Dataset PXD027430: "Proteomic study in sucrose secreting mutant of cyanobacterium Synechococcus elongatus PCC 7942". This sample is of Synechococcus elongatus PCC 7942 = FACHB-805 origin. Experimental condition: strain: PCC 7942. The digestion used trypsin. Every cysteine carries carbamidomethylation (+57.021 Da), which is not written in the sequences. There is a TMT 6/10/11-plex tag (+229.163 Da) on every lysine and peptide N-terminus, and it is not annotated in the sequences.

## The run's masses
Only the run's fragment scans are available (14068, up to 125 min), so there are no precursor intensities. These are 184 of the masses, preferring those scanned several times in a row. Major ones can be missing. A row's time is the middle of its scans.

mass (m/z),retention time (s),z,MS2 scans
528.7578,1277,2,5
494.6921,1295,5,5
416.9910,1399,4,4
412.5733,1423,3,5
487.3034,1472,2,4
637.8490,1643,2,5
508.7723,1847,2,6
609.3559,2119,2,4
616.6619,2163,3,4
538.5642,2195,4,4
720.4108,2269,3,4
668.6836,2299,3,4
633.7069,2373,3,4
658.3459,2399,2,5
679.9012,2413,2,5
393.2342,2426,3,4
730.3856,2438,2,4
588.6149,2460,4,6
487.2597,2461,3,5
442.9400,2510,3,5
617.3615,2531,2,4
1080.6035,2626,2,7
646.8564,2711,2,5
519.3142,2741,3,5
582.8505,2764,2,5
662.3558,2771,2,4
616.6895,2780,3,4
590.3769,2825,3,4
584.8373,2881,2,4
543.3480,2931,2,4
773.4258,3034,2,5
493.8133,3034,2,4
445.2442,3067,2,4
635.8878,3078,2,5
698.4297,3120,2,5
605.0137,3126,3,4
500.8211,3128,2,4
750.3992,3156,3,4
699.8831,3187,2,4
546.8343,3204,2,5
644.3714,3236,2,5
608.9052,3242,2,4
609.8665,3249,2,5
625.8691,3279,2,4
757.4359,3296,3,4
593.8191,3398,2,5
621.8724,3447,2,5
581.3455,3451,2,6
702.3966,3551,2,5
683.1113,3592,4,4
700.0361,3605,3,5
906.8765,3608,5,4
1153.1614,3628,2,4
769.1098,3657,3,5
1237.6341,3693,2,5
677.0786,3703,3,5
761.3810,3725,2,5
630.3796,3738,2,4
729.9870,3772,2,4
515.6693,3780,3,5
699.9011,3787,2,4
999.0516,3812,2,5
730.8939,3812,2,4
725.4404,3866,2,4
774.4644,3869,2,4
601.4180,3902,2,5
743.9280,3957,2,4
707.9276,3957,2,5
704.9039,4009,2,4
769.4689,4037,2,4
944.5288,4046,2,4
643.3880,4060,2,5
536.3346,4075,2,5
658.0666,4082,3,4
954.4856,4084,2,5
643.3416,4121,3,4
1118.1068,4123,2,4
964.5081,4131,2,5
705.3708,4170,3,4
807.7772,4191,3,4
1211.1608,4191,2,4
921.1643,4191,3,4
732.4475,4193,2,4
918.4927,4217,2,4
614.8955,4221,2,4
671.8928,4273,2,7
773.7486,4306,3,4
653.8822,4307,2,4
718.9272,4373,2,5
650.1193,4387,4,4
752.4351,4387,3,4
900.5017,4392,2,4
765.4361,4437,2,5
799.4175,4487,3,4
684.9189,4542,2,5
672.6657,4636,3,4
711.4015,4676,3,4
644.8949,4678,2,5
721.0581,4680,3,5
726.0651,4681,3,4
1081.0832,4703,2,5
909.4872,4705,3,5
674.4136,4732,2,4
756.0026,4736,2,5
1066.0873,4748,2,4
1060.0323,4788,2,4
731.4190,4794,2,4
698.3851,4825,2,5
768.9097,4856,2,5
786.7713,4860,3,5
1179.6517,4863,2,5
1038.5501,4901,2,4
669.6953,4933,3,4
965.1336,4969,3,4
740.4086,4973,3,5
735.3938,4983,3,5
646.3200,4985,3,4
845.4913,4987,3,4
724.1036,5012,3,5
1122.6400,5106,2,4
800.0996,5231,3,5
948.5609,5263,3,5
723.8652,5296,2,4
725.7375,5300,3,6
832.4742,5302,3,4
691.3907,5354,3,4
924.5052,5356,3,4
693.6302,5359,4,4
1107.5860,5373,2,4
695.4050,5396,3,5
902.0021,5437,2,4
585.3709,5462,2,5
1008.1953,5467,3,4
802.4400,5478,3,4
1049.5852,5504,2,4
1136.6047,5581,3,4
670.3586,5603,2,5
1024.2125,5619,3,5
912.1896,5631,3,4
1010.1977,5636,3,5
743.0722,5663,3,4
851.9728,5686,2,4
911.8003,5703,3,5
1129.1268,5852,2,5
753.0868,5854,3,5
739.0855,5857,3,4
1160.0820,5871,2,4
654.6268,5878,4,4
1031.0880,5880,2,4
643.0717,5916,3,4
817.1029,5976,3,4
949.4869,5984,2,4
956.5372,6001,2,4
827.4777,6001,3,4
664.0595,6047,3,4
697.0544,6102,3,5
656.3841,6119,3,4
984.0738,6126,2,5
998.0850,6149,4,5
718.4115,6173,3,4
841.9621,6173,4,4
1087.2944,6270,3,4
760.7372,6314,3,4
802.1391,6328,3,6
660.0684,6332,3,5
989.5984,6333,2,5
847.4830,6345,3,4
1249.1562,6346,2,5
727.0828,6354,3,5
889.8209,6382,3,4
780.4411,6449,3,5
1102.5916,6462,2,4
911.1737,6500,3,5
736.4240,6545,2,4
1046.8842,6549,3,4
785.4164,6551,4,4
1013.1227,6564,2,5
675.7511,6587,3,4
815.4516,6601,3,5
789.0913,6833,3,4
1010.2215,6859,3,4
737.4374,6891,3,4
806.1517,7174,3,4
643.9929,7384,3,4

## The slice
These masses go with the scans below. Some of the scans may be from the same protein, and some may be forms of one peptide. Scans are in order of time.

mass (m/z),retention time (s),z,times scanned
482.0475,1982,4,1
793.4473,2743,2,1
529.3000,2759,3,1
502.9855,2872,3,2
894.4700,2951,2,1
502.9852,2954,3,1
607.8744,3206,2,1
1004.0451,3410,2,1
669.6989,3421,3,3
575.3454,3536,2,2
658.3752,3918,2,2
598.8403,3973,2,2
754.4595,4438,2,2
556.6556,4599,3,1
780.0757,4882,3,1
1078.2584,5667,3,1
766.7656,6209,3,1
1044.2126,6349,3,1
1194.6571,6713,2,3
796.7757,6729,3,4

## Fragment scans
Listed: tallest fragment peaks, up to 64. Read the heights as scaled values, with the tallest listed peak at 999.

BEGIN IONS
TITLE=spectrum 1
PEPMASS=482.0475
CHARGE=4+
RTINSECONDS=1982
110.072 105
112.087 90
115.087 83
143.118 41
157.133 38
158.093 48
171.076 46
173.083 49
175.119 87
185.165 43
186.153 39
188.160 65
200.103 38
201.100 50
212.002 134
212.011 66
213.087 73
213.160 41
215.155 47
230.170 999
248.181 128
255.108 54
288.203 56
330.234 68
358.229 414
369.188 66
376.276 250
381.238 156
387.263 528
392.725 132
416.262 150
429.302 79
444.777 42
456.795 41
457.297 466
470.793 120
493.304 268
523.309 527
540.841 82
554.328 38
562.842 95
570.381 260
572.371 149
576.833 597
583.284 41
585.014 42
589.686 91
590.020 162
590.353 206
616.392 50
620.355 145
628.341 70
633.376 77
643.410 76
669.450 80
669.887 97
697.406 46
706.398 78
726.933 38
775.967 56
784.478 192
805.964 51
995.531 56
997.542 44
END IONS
Hits: {"QVLVDRPDLAGRK": 0.99}
Source protein: ATP-dependent zinc metalloprotease FtsH (ftsH, Q31NM5)
Annotation: 230.170: whole tag, 576.833: b8++, 387.263: y5++, 457.297: b2, 358.229: b1, 493.304: y7++, 570.381: b3, 376.276: y1, 784.478: b5, 381.238: y8+++, 572.371: y3-NH3, 620.355: y9-NH3++, 470.793: b6++, 669.887: y10-NH3++, 562.842: y8-NH3++, 112.087: immonium R-NH3, 669.450: b4, 429.302: a2, 633.376: b9++, 643.410: y4-NH3, 213.087: internal PD, 330.234: a1, 369.188: internal DRP, 775.967: y12-NH3++, 697.406: b11++, 185.165: internal VL-CO, 444.777: y6++, 213.160: internal VL

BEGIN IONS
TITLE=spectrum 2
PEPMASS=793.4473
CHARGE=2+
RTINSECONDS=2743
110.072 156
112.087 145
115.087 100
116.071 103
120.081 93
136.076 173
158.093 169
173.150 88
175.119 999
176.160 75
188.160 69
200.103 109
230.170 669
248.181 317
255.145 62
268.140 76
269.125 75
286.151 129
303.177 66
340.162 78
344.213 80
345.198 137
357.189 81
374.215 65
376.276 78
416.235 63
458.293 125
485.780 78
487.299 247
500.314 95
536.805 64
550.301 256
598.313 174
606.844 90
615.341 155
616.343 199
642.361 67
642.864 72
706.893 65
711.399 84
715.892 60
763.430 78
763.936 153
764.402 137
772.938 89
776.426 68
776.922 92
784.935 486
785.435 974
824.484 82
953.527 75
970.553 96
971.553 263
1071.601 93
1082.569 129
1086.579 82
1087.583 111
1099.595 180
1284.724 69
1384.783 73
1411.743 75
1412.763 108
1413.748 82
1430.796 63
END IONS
Hits: {"NRDLLEEIAQR": 0.99}
Source protein: ATP-dependent zinc metalloprotease FtsH (ftsH, Q31NM5)
Annotation: 175.119: y1, 230.170: whole tag, 784.935: parent-NH3++, 971.553: y8, 550.301: b7++, 487.299: y4, 616.343: y5, 1099.595: b7, 598.313: b3-NH3, 158.093: y1-NH3, 615.341: b3, 112.087: immonium R-NH3, 1082.569: b7-NH3, 286.151: y2-NH3, 200.103: internal AQ, 970.553: b6, 500.314: b2, 1071.601: a7, 606.844: b8++, 711.399: b4-NH3, 824.484: b5-NH3, 1086.579: y9, 357.189: y3-NH3, 344.213: b1, 485.780: b6++, 953.527: b6-NH3, 642.864: b9++ isotope, 642.361: b9++, 303.177: y2, 374.215: y3

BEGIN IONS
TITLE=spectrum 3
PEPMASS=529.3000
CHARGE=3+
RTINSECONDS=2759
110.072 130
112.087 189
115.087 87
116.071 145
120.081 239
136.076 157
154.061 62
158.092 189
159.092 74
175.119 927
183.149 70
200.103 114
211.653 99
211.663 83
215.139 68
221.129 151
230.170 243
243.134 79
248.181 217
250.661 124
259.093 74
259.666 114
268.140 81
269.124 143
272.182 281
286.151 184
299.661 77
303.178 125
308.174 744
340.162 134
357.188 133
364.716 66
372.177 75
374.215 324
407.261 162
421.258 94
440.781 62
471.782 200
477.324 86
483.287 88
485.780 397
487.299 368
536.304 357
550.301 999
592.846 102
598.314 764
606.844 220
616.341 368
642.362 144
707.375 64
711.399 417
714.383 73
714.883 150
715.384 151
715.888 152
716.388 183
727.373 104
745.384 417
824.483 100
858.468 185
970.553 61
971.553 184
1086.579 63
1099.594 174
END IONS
The same neutral mass as scan 2, in a different charge state and at about the same time. The peaks in common include scan 2's b9++, y1, y2, y3, y4, y5, y8 and y9.
Hits: {"NRDLLEEIAQR": 0.99}
Source protein: ATP-dependent zinc metalloprotease FtsH (ftsH, Q31NM5)
Annotation: 550.301: b7++, 175.119: y1, 598.314: b3-NH3, 308.174: b3++, 745.384: y6, 711.399: b4-NH3, 485.780: b6++, 487.299: y4, 616.341: y5, 374.215: y3, 230.170: whole tag, 606.844: b8++, 158.092: y1-NH3, 112.087: immonium R-NH3, 858.468: y7, 971.553: y8, 286.151: y2-NH3, 1099.594: b7, 642.362: b9++, 357.188: y3-NH3, 303.178: y2, 250.661: b2++, 200.103: internal AQ, 727.373: y6-H2O, 824.483: b5-NH3, 421.258: b5++, 483.287: b2-NH3, 243.134: internal LE, 299.661: b3-NH3++, 372.177: internal LEE, 259.093: internal EE, 215.139: internal LE-CO, 364.716: b4++, 1086.579: y9, 970.553: b6

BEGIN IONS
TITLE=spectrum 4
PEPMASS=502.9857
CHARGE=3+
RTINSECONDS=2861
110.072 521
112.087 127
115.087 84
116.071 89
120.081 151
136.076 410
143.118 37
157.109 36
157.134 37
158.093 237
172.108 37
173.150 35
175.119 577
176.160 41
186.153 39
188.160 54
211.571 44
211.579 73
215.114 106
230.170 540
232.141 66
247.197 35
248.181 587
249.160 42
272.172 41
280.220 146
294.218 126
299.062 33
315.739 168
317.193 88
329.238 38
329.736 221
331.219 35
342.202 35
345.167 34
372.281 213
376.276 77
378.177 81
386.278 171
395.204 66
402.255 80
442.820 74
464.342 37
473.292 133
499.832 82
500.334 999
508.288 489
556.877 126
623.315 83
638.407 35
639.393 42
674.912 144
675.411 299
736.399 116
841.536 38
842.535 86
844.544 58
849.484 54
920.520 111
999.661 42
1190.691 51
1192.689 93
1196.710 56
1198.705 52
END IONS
Hits: {"KAILDIYGR": 0.99}
Source protein: ATP-dependent zinc metalloprotease FtsH (ftsH, Q31NM5)
Annotation: 500.334: b5++, 175.119: y1, 230.170: whole tag, 508.288: y4, 136.076: immonium Y, 158.093: y1-NH3, 329.736: b2++, 386.278: b3++, 112.087: immonium R-NH3, 294.218: b1++, 556.877: b6++, 736.399: y6, 920.520: y8, 215.114: y2-NH3, 623.315: y5, 378.177: y3-NH3, 442.820: b4++, 395.204: y3, 232.141: y2, 849.484: y7, 999.661: b5, 157.109: y1-H2O, 638.407: b7++, 342.202: internal ILD

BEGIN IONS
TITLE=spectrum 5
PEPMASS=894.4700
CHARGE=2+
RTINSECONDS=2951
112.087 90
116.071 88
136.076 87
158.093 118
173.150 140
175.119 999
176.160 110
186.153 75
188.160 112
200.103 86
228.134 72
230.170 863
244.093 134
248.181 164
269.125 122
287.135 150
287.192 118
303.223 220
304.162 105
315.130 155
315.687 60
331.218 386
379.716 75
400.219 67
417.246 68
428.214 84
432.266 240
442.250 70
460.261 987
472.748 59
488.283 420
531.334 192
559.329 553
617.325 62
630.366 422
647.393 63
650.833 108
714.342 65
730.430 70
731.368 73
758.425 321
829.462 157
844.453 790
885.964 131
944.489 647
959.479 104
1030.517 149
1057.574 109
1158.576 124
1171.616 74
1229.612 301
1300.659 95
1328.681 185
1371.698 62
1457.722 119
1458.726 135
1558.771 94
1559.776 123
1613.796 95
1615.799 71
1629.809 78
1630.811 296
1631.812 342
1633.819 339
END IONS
Hits: {"TEVAQADLNEAIER": 0.99}
Source protein: ATP-dependent zinc metalloprotease FtsH (ftsH, Q31NM5)
Annotation: 175.119: y1, 460.261: b2, 230.170: whole tag, 844.453: y7, 944.489: b7, 559.329: b3, 630.366: b4, 488.283: y4, 331.218: b1, 758.425: b5, 1229.612: y11, 432.266: a2, 303.223: a1, 531.334: a3, 1328.681: y12, 829.462: b6, 315.130: internal QAD, 287.135: y2-NH3, 1030.517: y9, 1458.726: y13 isotope, 244.093: internal NE, 885.964: parent-NH3++, 1158.576: y10, 1457.722: y13, 158.093: y1-NH3, 1057.574: b8, 304.162: y2, 959.479: y8, 1300.659: b10, 112.087: immonium R-NH3, 200.103: internal AQ, 428.214: internal EVAQ, 1171.616: b9, 731.368: y6, 228.134: internal LN, 730.430: a5, 442.250: b2-H2O, 417.246: y3, 400.219: y3-NH3, 714.342: y6-NH3, 617.325: y5, 1371.698: b11

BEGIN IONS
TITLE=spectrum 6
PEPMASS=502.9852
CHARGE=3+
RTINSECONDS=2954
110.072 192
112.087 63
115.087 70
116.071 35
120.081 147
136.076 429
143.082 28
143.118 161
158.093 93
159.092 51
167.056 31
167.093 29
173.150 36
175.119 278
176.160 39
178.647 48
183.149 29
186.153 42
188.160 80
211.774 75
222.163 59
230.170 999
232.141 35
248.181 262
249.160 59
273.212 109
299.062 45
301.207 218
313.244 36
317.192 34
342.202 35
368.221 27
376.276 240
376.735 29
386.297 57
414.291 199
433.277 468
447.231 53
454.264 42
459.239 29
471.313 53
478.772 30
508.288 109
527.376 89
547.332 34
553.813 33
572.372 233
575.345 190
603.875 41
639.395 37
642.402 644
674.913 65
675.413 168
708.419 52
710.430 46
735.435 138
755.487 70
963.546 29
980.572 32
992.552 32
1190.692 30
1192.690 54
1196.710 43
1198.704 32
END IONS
Hits: {"AILDIYGRK": 0.99}
Source protein: ATP-dependent zinc metalloprotease FtsH (ftsH, Q31NM5)
Annotation: 230.170: whole tag, 642.402: b4, 433.277: y5++, 136.076: immonium Y, 376.276: y1, 572.372: y3-NH3, 301.207: b1, 414.291: b2, 735.435: y4-NH3, 273.212: a1, 527.376: b3, 755.487: b5, 112.087: immonium R-NH3, 386.297: a2, 603.875: y8++, 342.202: internal ILD, 547.332: y7++, 980.572: y6, 963.546: y6-NH3, 376.735: y4++, 368.221: y4-NH3++

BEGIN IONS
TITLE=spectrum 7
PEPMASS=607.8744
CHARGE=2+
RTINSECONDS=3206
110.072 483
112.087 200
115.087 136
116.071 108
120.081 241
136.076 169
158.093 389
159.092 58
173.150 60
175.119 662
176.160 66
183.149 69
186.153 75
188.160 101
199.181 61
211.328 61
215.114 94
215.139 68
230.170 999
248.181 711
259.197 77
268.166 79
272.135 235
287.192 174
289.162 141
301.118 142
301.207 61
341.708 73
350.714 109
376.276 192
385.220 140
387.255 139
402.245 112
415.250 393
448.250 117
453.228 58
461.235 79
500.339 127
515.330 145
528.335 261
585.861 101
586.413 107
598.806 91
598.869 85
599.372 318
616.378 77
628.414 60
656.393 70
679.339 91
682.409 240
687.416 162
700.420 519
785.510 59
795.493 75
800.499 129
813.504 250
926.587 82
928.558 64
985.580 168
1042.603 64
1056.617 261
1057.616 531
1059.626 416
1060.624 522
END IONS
Hits: {"GQIATLLGGR": 0.99}
Source protein: ATP-dependent zinc metalloprotease FtsH (ftsH, Q31NM5)
Annotation: 230.170: whole tag, 175.119: y1, 700.420: b5, 415.250: b2, 158.093: y1-NH3, 599.372: b4, 528.335: b3, 813.504: b6, 682.409: b5-H2O, 272.135: y3-NH3, 112.087: immonium R-NH3, 287.192: b1, 687.416: y7, 515.330: y5, 289.162: y3, 385.220: y4-NH3, 387.255: a2, 800.499: y8, 500.339: a3, 402.245: y4, 215.114: y2-NH3, 598.869: parent-H2O++, 926.587: b7, 616.378: y6, 259.197: a1, 795.493: b6-H2O, 215.139: internal TL, 928.558: y9, 785.510: a6

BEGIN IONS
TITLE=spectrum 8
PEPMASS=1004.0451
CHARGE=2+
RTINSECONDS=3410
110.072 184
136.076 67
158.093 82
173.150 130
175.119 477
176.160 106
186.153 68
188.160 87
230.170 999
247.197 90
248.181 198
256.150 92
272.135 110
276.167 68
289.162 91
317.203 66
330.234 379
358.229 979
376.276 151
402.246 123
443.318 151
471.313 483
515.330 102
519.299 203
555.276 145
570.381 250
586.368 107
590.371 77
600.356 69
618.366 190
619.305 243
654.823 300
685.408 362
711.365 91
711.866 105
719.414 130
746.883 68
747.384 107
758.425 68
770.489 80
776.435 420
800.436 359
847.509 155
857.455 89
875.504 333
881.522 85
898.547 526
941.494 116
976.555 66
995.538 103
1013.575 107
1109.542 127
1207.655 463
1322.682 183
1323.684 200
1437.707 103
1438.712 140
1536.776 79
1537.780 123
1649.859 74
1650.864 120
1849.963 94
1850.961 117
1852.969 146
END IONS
Hits: {"QLVDDGHDQALAILNR": 0.99}
Source protein: ATP-dependent zinc metalloprotease FtsH (ftsH, Q31NM5)
Annotation: 230.170: whole tag, 358.229: b1, 898.547: y8, 471.313: b2, 175.119: y1, 1207.655: y11, 330.234: a1, 685.408: b4, 800.436: b5, 654.823: b10++, 570.381: b3, 619.305: b9++, 1323.684: y12 isotope, 110.072: immonium H, 1322.682: y12, 443.318: a2, 555.276: b8++, 1438.712: y13 isotope, 1109.542: b8, 1537.780: y14 isotope, 402.246: y3, 1650.864: y15 isotope, 272.135: y2-NH3, 586.368: y5, 747.384: b12++ isotope, 1013.575: y9, 711.866: b11++ isotope, 995.538: parent-NH3++, 1437.707: y13, 515.330: y4, 289.162: y2, 711.365: b11++, 857.455: b6, 881.522: y8-NH3, 158.093: y1-NH3, 770.489: y7, 1536.776: y14, 1649.859: y15, 746.883: b12++

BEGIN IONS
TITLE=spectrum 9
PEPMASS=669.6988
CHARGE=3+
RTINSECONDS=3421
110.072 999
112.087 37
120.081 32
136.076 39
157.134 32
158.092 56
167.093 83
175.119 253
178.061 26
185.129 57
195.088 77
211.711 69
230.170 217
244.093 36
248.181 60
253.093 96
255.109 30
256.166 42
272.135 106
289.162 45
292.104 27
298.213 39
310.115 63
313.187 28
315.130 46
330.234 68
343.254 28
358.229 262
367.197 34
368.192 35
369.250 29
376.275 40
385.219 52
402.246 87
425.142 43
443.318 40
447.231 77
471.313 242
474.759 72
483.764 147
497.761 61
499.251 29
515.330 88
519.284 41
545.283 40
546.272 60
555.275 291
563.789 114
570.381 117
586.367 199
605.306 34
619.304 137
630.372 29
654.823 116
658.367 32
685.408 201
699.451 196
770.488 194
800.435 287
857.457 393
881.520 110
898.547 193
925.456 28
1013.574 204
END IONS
Same neutral mass as scan 8, at another charge and at about the same time. Recurring here: scan 8's y1, y2, y3, y4, y5, y7, y8 and y9.
Hits: {"QLVDDGHDQALAILNR": 0.99}
Source protein: ATP-dependent zinc metalloprotease FtsH (ftsH, Q31NM5)
Annotation: 110.072: immonium H, 857.457: b6, 555.275: b8++, 800.435: b5, 358.229: b1, 175.119: y1, 471.313: b2, 230.170: whole tag, 1013.574: y9, 685.408: b4, 586.367: y5, 699.451: y6, 770.488: y7, 898.547: y8, 619.304: b9++, 570.381: b3, 654.823: b10++, 881.520: y8-NH3, 272.135: y2-NH3, 253.093: internal HD, 515.330: y4, 402.246: y3, 167.093: internal GH-CO, 195.088: internal GH, 330.234: a1, 310.115: internal DGH, 497.761: b7++, 546.272: b8-H2O++, 185.129: internal AL, 158.092: y1-NH3, 385.219: y3-NH3, 315.130: internal DQA, 289.162: y2, 425.142: internal DDGH, 256.166: internal ALA, 443.318: a2, 298.213: internal LAI, 112.087: immonium R-NH3, 244.093: internal DQ, 157.134: internal AL-CO, 369.250: internal ALAI, 313.187: internal QAL

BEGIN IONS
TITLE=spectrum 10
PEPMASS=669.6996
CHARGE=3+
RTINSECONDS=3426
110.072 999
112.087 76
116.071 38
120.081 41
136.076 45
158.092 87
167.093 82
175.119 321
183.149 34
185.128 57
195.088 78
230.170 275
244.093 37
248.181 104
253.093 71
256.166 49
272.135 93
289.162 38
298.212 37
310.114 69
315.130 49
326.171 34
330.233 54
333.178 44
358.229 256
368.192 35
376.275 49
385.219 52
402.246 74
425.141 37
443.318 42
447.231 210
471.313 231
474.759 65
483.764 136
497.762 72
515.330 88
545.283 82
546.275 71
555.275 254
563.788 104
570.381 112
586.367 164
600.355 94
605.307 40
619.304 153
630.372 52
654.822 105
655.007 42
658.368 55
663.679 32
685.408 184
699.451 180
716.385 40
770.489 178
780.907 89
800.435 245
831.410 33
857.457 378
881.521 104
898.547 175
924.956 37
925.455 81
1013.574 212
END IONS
The same neutral mass as scan 8, at another charge and at about the same time. Recurring here: scan 8's y1, y2, y3, y4, y5, y7, y8 and y9.
Hits: {"QLVDDGHDQALAILNR": 0.99}
Source protein: ATP-dependent zinc metalloprotease FtsH (ftsH, Q31NM5)
Annotation: 110.072: immonium H, 857.457: b6, 175.119: y1, 230.170: whole tag, 358.229: b1, 555.275: b8++, 800.435: b5, 471.313: b2, 1013.574: y9, 685.408: b4, 699.451: y6, 770.489: y7, 898.547: y8, 586.367: y5, 619.304: b9++, 570.381: b3, 654.822: b10++, 881.521: y8-NH3, 272.135: y2-NH3, 515.330: y4, 158.092: y1-NH3, 167.093: internal GH-CO, 195.088: internal GH, 112.087: immonium R-NH3, 402.246: y3, 497.762: b7++, 253.093: internal HD, 546.275: b8-H2O++, 310.114: internal DGH, 185.128: internal AL, 330.233: a1, 385.219: y3-NH3, 315.130: internal DQA, 256.166: internal ALA, 443.318: a2, 289.162: y2, 244.093: internal DQ, 425.141: internal DDGH, 298.212: internal LAI

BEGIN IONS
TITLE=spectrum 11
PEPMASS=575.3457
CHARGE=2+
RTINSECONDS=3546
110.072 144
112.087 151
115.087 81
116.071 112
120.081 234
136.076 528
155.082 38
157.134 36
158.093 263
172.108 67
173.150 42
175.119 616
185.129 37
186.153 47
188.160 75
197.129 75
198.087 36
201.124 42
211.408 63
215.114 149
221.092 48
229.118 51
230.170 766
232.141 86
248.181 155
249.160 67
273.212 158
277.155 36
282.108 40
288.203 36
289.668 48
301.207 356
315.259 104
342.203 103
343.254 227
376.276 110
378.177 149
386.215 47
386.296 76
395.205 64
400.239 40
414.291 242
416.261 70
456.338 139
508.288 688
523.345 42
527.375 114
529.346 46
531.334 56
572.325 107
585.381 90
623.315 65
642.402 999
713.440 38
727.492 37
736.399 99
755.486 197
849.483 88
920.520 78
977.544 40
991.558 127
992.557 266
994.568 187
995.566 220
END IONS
Relative to scan 6, the neutral mass is about 357.26 Da lighter. The peaks in common include that scan's b1, b2, b3, b4 and b5. Shifted by that mass: that scan's y6 to 623.315 (y5 here).
Hits: {"AILDIYGR": 0.99}
Source protein: ATP-dependent zinc metalloprotease FtsH (ftsH, Q31NM5)
Annotation: 642.402: b4, 230.170: whole tag, 508.288: y4, 175.119: y1, 136.076: immonium Y, 301.207: b1, 158.093: y1-NH3, 414.291: b2, 755.486: b5, 273.212: a1, 112.087: immonium R-NH3, 215.114: y2-NH3, 378.177: y3-NH3, 527.375: b3, 342.203: internal ILD, 736.399: y6, 849.483: y7, 232.141: y2, 386.296: a2, 249.160: internal IY-CO, 623.315: y5, 395.205: y3, 229.118: internal LD, 221.092: internal YG, 201.124: internal LD-CO, 727.492: a5, 277.155: internal IY

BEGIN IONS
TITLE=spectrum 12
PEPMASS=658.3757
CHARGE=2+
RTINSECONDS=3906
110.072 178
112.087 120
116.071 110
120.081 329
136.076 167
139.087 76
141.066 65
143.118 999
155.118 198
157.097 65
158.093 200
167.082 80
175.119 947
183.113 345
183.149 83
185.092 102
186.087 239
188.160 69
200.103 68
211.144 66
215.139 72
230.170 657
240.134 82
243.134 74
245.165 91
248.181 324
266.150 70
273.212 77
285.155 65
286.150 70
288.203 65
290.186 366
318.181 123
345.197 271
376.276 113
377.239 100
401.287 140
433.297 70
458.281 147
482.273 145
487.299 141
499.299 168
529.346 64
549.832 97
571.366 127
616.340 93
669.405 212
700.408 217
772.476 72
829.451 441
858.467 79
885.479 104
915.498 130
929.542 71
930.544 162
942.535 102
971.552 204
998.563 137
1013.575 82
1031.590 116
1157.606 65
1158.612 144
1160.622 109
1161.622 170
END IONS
Compared with scan 3, this peptide measures about 270.14 Da lighter. Recurring here: scan 3's y1, y4, y5, y7 and y8. Shifted by that mass: that scan's b6 to 700.408 (b4 here), b7 to 829.451 (b5 here).
Hits: {"DLLEEIAQR": 0.99}
Source protein: ATP-dependent zinc metalloprotease FtsH (ftsH, Q31NM5)
Annotation: 175.119: y1, 230.170: whole tag, 829.451: b5, 345.197: b1, 700.408: b4, 971.552: y8, 158.093: y1-NH3, 458.281: b2, 487.299: y4, 571.366: b3, 112.087: immonium R-NH3, 942.535: b6, 616.340: y5, 1013.575: b7, 858.467: y7, 286.150: y2-NH3

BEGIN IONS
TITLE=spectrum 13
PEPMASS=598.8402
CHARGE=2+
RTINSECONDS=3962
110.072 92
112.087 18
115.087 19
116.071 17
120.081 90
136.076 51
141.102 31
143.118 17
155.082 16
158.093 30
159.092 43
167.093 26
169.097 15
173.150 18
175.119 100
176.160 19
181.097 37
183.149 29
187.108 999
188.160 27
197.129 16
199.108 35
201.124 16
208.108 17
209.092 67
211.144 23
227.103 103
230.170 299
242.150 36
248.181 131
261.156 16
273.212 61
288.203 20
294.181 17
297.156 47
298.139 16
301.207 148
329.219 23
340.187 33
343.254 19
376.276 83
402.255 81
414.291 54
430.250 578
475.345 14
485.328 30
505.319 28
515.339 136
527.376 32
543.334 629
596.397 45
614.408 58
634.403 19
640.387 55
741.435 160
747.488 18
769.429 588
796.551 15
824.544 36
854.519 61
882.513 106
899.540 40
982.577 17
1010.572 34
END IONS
Hits: {"AELPELQPA": 0.99}
Source protein: ATP-dependent zinc metalloprotease FtsH (ftsH, Q31NM5)
Annotation: 187.108: y2, 543.334: b3, 769.429: b5, 430.250: b2, 230.170: whole tag, 741.435: a5, 301.207: b1, 515.339: a3, 882.513: b6, 227.103: internal PE, 402.255: a2, 209.092: internal PE-H2O, 854.519: a6, 273.212: a1, 640.387: b4, 297.156: y3-H2O, 242.150: internal LQ, 199.108: internal PE-CO, 1010.572: b7, 340.187: internal ELP, 183.149: internal LP-CO, 211.144: internal LP, 982.577: a7, 298.139: y3-NH3, 169.097: y2-H2O

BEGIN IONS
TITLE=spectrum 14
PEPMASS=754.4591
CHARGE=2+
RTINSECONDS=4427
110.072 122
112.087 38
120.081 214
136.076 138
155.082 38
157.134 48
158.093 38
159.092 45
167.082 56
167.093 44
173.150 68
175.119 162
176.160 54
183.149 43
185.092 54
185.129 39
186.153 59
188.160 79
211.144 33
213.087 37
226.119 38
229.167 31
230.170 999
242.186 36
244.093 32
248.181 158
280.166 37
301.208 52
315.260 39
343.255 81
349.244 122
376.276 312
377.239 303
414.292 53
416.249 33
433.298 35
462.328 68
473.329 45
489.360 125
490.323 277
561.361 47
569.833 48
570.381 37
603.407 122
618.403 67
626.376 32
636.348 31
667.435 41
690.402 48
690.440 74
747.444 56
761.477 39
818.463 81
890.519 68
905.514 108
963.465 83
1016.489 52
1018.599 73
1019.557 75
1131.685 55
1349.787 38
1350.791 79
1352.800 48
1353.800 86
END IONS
Hits: {"FLLSAEELK": 0.99}
Source protein: ATP-dependent zinc metalloprotease FtsH (ftsH, Q31NM5)
Annotation: 230.170: whole tag, 376.276: y1, 377.239: b1, 490.323: b2, 120.081: immonium F, 489.360: y2, 603.407: b3, 349.244: a1, 905.514: y6, 1019.557: b7, 690.440: b4, 1018.599: y7, 462.328: a2, 890.519: b6, 618.403: y3, 747.444: y4, 1131.685: y8, 761.477: b5

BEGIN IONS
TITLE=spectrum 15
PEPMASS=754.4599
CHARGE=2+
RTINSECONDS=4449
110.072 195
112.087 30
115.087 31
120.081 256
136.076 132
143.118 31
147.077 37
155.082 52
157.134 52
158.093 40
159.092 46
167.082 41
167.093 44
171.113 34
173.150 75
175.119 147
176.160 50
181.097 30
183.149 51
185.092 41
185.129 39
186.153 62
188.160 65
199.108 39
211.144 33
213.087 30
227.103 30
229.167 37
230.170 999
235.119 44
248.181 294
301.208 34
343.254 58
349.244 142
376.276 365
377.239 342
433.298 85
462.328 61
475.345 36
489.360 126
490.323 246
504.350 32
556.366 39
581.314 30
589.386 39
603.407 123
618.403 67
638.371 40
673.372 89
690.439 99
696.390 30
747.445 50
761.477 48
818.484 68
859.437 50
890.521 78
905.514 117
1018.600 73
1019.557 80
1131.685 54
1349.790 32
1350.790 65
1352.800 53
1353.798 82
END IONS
Same precursor as scan 14 and at about the same time. Shared peaks include that scan's b7, y1, y2, y3, y4, y6, y7 and y8.
Hits: {"FLLSAEELK": 0.99}
Source protein: ATP-dependent zinc metalloprotease FtsH (ftsH, Q31NM5)
Annotation: 230.170: whole tag, 376.276: y1, 377.239: b1, 120.081: immonium F, 490.323: b2, 349.244: a1, 489.360: y2, 603.407: b3, 905.514: y6, 690.439: b4, 1019.557: b7, 890.521: b6, 1018.600: y7, 818.484: y5, 618.403: y3, 462.328: a2, 1131.685: y8, 747.445: y4, 761.477: b5

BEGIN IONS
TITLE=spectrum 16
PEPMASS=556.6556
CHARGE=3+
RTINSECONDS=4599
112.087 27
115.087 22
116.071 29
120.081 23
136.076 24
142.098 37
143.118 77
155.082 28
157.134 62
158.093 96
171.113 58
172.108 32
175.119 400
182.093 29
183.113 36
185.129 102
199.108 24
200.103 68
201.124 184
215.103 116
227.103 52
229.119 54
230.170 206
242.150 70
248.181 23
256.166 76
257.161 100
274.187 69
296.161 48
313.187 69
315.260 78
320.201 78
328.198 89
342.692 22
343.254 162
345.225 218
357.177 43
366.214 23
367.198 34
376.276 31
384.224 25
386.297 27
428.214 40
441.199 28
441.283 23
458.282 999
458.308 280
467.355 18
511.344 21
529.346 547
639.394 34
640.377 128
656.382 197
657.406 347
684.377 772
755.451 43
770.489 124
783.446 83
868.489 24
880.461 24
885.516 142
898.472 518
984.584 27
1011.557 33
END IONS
Hits: {"LDPEVDLQAIAVR": 0.99}
Source protein: ATP-dependent zinc metalloprotease FtsH (ftsH, Q31NM5)
Annotation: 458.282: b2, 684.377: b4, 529.346: y5, 898.472: b6, 175.119: y1, 657.406: y6, 458.308: y4, 345.225: y3, 230.170: whole tag, 656.382: a4, 201.124: internal EV-CO, 343.254: b1, 885.516: y8, 640.377: y6-NH3, 770.489: y7, 215.103: internal VD, 185.129: internal AI, 257.161: y2-NH3, 158.093: y1-NH3, 328.198: y3-NH3, 783.446: b5, 315.260: a1, 143.118: internal AV-CO, 256.166: internal AIA, 242.150: internal LQ, 313.187: internal LQA, 274.187: y2, 200.103: internal QA, 157.134: internal AI-CO, 171.113: internal AV, 229.119: internal EV, 227.103: internal PE, 755.451: a5, 357.177: internal DLQ, 428.214: internal DLQA, 1011.557: b7, 172.108: internal QA-CO, 441.199: internal DPEV, 984.584: y9, 112.087: immonium R-NH3, 384.224: internal QAIA, 868.489: y8-NH3, 880.461: b6-H2O, 199.108: internal PE-CO, 441.283: y4-NH3

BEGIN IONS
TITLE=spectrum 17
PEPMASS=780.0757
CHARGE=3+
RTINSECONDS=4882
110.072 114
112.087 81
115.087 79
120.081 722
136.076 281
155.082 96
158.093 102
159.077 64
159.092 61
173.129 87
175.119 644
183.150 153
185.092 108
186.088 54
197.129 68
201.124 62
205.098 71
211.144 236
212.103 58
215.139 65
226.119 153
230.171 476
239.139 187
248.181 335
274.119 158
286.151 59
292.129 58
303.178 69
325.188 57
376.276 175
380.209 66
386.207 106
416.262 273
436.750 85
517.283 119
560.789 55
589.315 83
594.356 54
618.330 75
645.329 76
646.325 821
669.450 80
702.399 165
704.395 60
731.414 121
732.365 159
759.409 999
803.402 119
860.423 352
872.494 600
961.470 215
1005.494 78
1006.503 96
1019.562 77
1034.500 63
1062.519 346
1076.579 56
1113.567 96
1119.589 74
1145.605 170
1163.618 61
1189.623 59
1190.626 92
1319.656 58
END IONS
Hits: {"SAEEIIFGSITTGASNDLQR": 0.99}
Source protein: ATP-dependent zinc metalloprotease FtsH (ftsH, Q31NM5)
Annotation: 759.409: b5, 646.325: b4, 120.081: immonium F, 175.119: y1, 872.494: b6, 230.171: whole tag, 860.423: y8, 1062.519: y10, 416.262: y3, 961.470: y9, 1145.605: b9-H2O, 732.365: y6, 274.119: internal FGS-H2O, 731.414: a5, 803.402: y7, 517.283: b3, 158.093: y1-NH3, 173.129: internal SI-CO, 112.087: immonium R-NH3, 1019.562: b7, 645.329: y5, 618.330: a4, 205.098: internal FG, 303.178: y2, 197.129: internal IT-H2O, 215.139: internal IT, 159.077: internal TG, 201.124: internal SI, 1163.618: b9, 286.151: y2-NH3, 1319.656: y13, 292.129: internal FGS, 1076.579: b8

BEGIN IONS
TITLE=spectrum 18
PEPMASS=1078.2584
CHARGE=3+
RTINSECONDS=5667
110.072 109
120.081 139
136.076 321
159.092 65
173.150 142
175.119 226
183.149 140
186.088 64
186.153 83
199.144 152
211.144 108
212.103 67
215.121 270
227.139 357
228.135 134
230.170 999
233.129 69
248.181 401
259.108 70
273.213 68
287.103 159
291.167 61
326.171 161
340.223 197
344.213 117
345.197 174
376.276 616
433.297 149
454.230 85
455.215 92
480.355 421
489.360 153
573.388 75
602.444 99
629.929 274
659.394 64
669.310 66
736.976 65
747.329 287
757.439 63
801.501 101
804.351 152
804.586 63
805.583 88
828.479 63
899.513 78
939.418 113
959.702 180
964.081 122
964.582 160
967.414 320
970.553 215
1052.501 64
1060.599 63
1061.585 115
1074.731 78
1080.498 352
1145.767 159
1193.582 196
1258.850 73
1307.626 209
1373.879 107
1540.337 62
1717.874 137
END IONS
Hits: {"AIDAEVKQLVDDGHDQALAILNRNR": 0.60, "AKLEDDPGNPELILTARGTGYLFQR": 0.10, "none of these": 0.30}
Different peptides fit this precursor.
Source protein: ATP-dependent zinc metalloprotease FtsH (ftsH, Q31NM5), if the peptide is right
Annotation (best match): 230.170: whole tag, 175.119: y1, 110.072: immonium H, 273.213: a1, 828.479: b6

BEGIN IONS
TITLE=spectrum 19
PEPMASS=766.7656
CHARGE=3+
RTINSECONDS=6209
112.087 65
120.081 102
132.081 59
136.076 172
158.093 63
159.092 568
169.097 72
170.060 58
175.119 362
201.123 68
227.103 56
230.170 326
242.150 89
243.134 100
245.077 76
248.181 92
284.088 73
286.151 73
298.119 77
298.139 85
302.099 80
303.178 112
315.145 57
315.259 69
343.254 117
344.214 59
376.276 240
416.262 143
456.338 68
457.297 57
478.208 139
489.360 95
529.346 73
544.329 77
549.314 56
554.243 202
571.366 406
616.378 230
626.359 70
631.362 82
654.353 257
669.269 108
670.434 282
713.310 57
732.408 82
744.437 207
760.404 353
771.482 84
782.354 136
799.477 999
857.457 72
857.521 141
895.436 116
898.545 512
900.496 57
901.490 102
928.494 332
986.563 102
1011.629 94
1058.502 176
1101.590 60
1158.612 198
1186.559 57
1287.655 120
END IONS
Hits: {"ILDVEVIEGDELQSLLQR": 0.99}
Source protein: ATP-dependent zinc metalloprotease FtsH (ftsH, Q31NM5)
Annotation: 799.477: b5, 898.545: b6, 571.366: b3, 175.119: y1, 230.170: whole tag, 670.434: b4, 616.378: y5, 744.437: y6, 1158.612: y10, 416.262: y3, 857.521: y7, 1287.655: y11, 343.254: b1, 303.178: y2, 986.563: y8, 243.134: internal IE, 1011.629: b7, 242.150: internal LQ, 771.482: a5, 302.099: internal EGD, 245.077: internal DE, 529.346: y4, 284.088: internal EGD-H2O, 286.151: y2-NH3, 315.259: a1, 456.338: b2, 201.123: internal SL, 112.087: immonium R-NH3, 158.093: y1-NH3, 1101.590: y9

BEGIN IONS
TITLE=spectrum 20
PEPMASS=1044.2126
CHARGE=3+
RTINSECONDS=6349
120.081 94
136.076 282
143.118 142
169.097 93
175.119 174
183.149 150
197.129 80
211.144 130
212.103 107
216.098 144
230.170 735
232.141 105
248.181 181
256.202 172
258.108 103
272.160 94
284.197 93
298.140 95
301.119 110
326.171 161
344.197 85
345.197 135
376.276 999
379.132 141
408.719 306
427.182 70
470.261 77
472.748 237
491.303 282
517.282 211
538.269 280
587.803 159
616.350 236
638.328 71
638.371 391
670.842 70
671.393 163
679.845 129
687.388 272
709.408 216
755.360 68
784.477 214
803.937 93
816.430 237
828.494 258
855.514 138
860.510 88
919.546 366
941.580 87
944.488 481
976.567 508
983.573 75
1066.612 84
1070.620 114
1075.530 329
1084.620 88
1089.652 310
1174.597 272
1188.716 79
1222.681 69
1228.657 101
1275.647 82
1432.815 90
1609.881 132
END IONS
Hits: {"ATDVAEQMVTTYGMSQVLGPLAFDK": 0.99}
Source protein: ATP-dependent zinc metalloprotease FtsH (ftsH, Q31NM5)
Annotation: 376.276: y1, 230.170: whole tag, 976.567: y7, 944.488: b7, 638.371: y3, 919.546: y6, 1075.530: b8, 1089.652: y8, 136.076: immonium Y, 491.303: y2, 687.388: b5, 1174.597: b9, 816.430: b6, 616.350: b4, 709.408: y4, 517.282: b3, 183.149: internal PL-CO, 216.098: internal SQ, 211.144: internal PL, 258.108: internal EQ, 120.081: immonium F, 1275.647: b10, 1188.716: y9

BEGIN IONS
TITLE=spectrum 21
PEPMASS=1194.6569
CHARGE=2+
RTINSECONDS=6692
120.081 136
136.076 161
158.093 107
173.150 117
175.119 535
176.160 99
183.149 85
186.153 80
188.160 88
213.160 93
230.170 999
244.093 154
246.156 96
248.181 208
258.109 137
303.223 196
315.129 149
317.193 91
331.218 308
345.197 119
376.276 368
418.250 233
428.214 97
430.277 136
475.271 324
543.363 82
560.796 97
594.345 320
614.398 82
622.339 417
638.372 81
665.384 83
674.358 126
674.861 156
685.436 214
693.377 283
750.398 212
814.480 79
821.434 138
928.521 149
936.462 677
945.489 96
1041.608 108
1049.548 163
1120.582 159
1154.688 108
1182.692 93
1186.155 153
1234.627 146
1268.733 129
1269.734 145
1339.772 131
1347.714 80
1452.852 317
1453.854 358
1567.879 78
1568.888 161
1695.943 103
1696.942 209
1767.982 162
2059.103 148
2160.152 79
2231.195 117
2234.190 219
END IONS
Hits: {"TSGFAGADLANLINEAALLAAR": 0.99}
Source protein: ATP-dependent zinc metalloprotease FtsH (ftsH, Q31NM5)
Annotation: 230.170: whole tag, 936.462: b8, 175.119: y1, 622.339: b4, 1453.854: y14 isotope, 475.271: b3, 594.345: a4, 1452.852: y14, 331.218: b1, 693.377: b5, 418.250: b2, 685.436: y7, 750.398: b6, 1696.942: y17 isotope, 303.223: a1, 1049.548: b9, 1120.582: b10, 244.093: internal NE, 1186.155: parent-NH3++, 928.521: y9, 315.129: internal NEA, 1234.627: b11, 1269.734: y12 isotope, 821.434: b7, 430.277: y4, 120.081: immonium F, 1339.772: y13, 1268.733: y12, 1154.688: y11, 1041.608: y10, 158.093: y1-NH3, 1695.943: y17, 428.214: internal INEA, 246.156: y2, 317.193: y3, 665.384: a5, 543.363: y5, 614.398: y6, 1347.714: b12, 814.480: y8, 1567.879: y15

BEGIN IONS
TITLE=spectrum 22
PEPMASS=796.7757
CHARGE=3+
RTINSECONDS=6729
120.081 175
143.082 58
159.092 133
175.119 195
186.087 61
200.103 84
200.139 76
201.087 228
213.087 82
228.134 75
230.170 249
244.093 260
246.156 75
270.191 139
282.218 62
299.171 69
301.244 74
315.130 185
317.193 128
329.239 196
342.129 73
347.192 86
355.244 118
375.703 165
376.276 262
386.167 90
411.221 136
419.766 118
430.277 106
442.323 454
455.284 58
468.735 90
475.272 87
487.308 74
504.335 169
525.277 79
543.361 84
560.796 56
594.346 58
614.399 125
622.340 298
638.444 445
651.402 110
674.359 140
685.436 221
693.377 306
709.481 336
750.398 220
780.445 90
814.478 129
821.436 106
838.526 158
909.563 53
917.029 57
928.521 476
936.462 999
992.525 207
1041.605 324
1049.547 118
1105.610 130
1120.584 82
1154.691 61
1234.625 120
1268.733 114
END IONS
Same neutral mass as scan 21, in a different charge state. Recurring here: scan 21's y5, y6, y7, y8, y9, y10, y11 and y12.
Hits: {"TSGFAGADLANLINEAALLAAR": 0.99}
Source protein: ATP-dependent zinc metalloprotease FtsH (ftsH, Q31NM5)
Annotation: 936.462: b8, 928.521: y9, 1041.605: y10, 693.377: b5, 622.340: b4, 244.093: internal NE, 230.170: whole tag, 201.087: internal EA, 685.436: y7, 750.398: b6, 175.119: y1, 315.130: internal NEA, 120.081: immonium F, 814.478: y8, 317.193: y3, 614.399: y6, 1234.625: b11, 1049.547: b9, 1268.733: y12, 430.277: y4, 821.436: b7, 386.167: internal NEAA, 475.272: b3, 200.103: internal AGA, 543.361: y5, 1120.584: b10, 200.139: internal NL-CO, 228.134: internal NL, 246.156: y2, 299.171: internal LAN, 1154.691: y11, 186.087: internal AN, 594.346: a4, 143.082: internal AA

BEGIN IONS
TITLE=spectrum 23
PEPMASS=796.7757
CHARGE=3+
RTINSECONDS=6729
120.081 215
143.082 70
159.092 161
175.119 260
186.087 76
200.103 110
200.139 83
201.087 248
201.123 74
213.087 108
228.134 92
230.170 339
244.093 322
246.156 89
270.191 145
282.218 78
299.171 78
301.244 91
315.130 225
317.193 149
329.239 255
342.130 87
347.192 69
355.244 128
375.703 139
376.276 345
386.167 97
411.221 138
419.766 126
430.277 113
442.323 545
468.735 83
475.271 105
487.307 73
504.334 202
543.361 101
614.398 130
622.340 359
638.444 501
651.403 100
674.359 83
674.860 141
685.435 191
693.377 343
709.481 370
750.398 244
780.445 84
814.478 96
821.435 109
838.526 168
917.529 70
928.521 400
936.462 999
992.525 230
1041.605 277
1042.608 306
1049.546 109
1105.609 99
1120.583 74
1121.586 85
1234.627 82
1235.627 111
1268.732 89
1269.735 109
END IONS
Same precursor as scan 22 and at about the same time. Shared peaks include that scan's y4, y5, y6, y7, y8, y9, y10 and y12.
Hits: {"TSGFAGADLANLINEAALLAAR": 0.99}
Source protein: ATP-dependent zinc metalloprotease FtsH (ftsH, Q31NM5)
Annotation: 936.462: b8, 928.521: y9, 622.340: b4, 693.377: b5, 230.170: whole tag, 244.093: internal GAD, 1042.608: y10 isotope, 1041.605: y10, 175.119: y1, 750.398: b6, 315.130: internal NEA, 120.081: immonium F, 685.435: y7, 317.193: y3, 614.398: y6, 430.277: y4, 1235.627: b11 isotope, 200.103: internal AGA, 821.435: b7, 1049.546: b9, 1269.735: y12 isotope, 475.271: b3, 543.361: y5, 386.167: internal NEAA, 814.478: y8, 1268.732: y12, 246.156: y2, 1121.586: b10 isotope, 1234.627: b11, 299.171: internal LAN, 1120.583: b10

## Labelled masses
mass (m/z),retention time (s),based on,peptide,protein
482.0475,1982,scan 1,QVLVDRPDLAGRK,ftsH
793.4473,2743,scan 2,NRDLLEEIAQR,ftsH
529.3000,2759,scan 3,NRDLLEEIAQR,ftsH
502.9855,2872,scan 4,KAILDIYGR,ftsH
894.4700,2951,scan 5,TEVAQADLNEAIER,ftsH
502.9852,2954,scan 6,AILDIYGRK,ftsH
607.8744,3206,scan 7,GQIATLLGGR,ftsH
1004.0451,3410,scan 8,QLVDDGHDQALAILNR,ftsH
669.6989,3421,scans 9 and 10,QLVDDGHDQALAILNR,ftsH
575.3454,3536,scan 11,AILDIYGR,ftsH
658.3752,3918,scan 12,DLLEEIAQR,ftsH
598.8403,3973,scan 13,AELPELQPA,ftsH
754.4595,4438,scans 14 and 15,FLLSAEELK,ftsH
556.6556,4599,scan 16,LDPEVDLQAIAVR,ftsH
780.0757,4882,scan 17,SAEEIIFGSITTGASNDLQR,ftsH
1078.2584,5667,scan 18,AIDAEVKQLVDDGHDQALAILNRNR (uncertain),"ftsH, if the peptide is right"
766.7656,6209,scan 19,ILDVEVIEGDELQSLLQR,ftsH
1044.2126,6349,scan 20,ATDVAEQMVTTYGMSQVLGPLAFDK,ftsH
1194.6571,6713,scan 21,TSGFAGADLANLINEAALLAAR,ftsH
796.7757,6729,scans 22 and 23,TSGFAGADLANLINEAALLAAR,ftsH

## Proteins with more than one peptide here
- Scans 1, 2, 3, 4, 5, 6, 7, 8, 9, 10, 11, 12, 13, 14, 15, 16, 17, 19, 20, 21, 22 and 23: 16 peptides of ATP-dependent zinc metalloprotease FtsH (ftsH, Q31NM5). These scans cover residues 335-356, 359-393, 397-410, 475-538 and 570-623 of its 623 residues. Scan 18 may belong here too.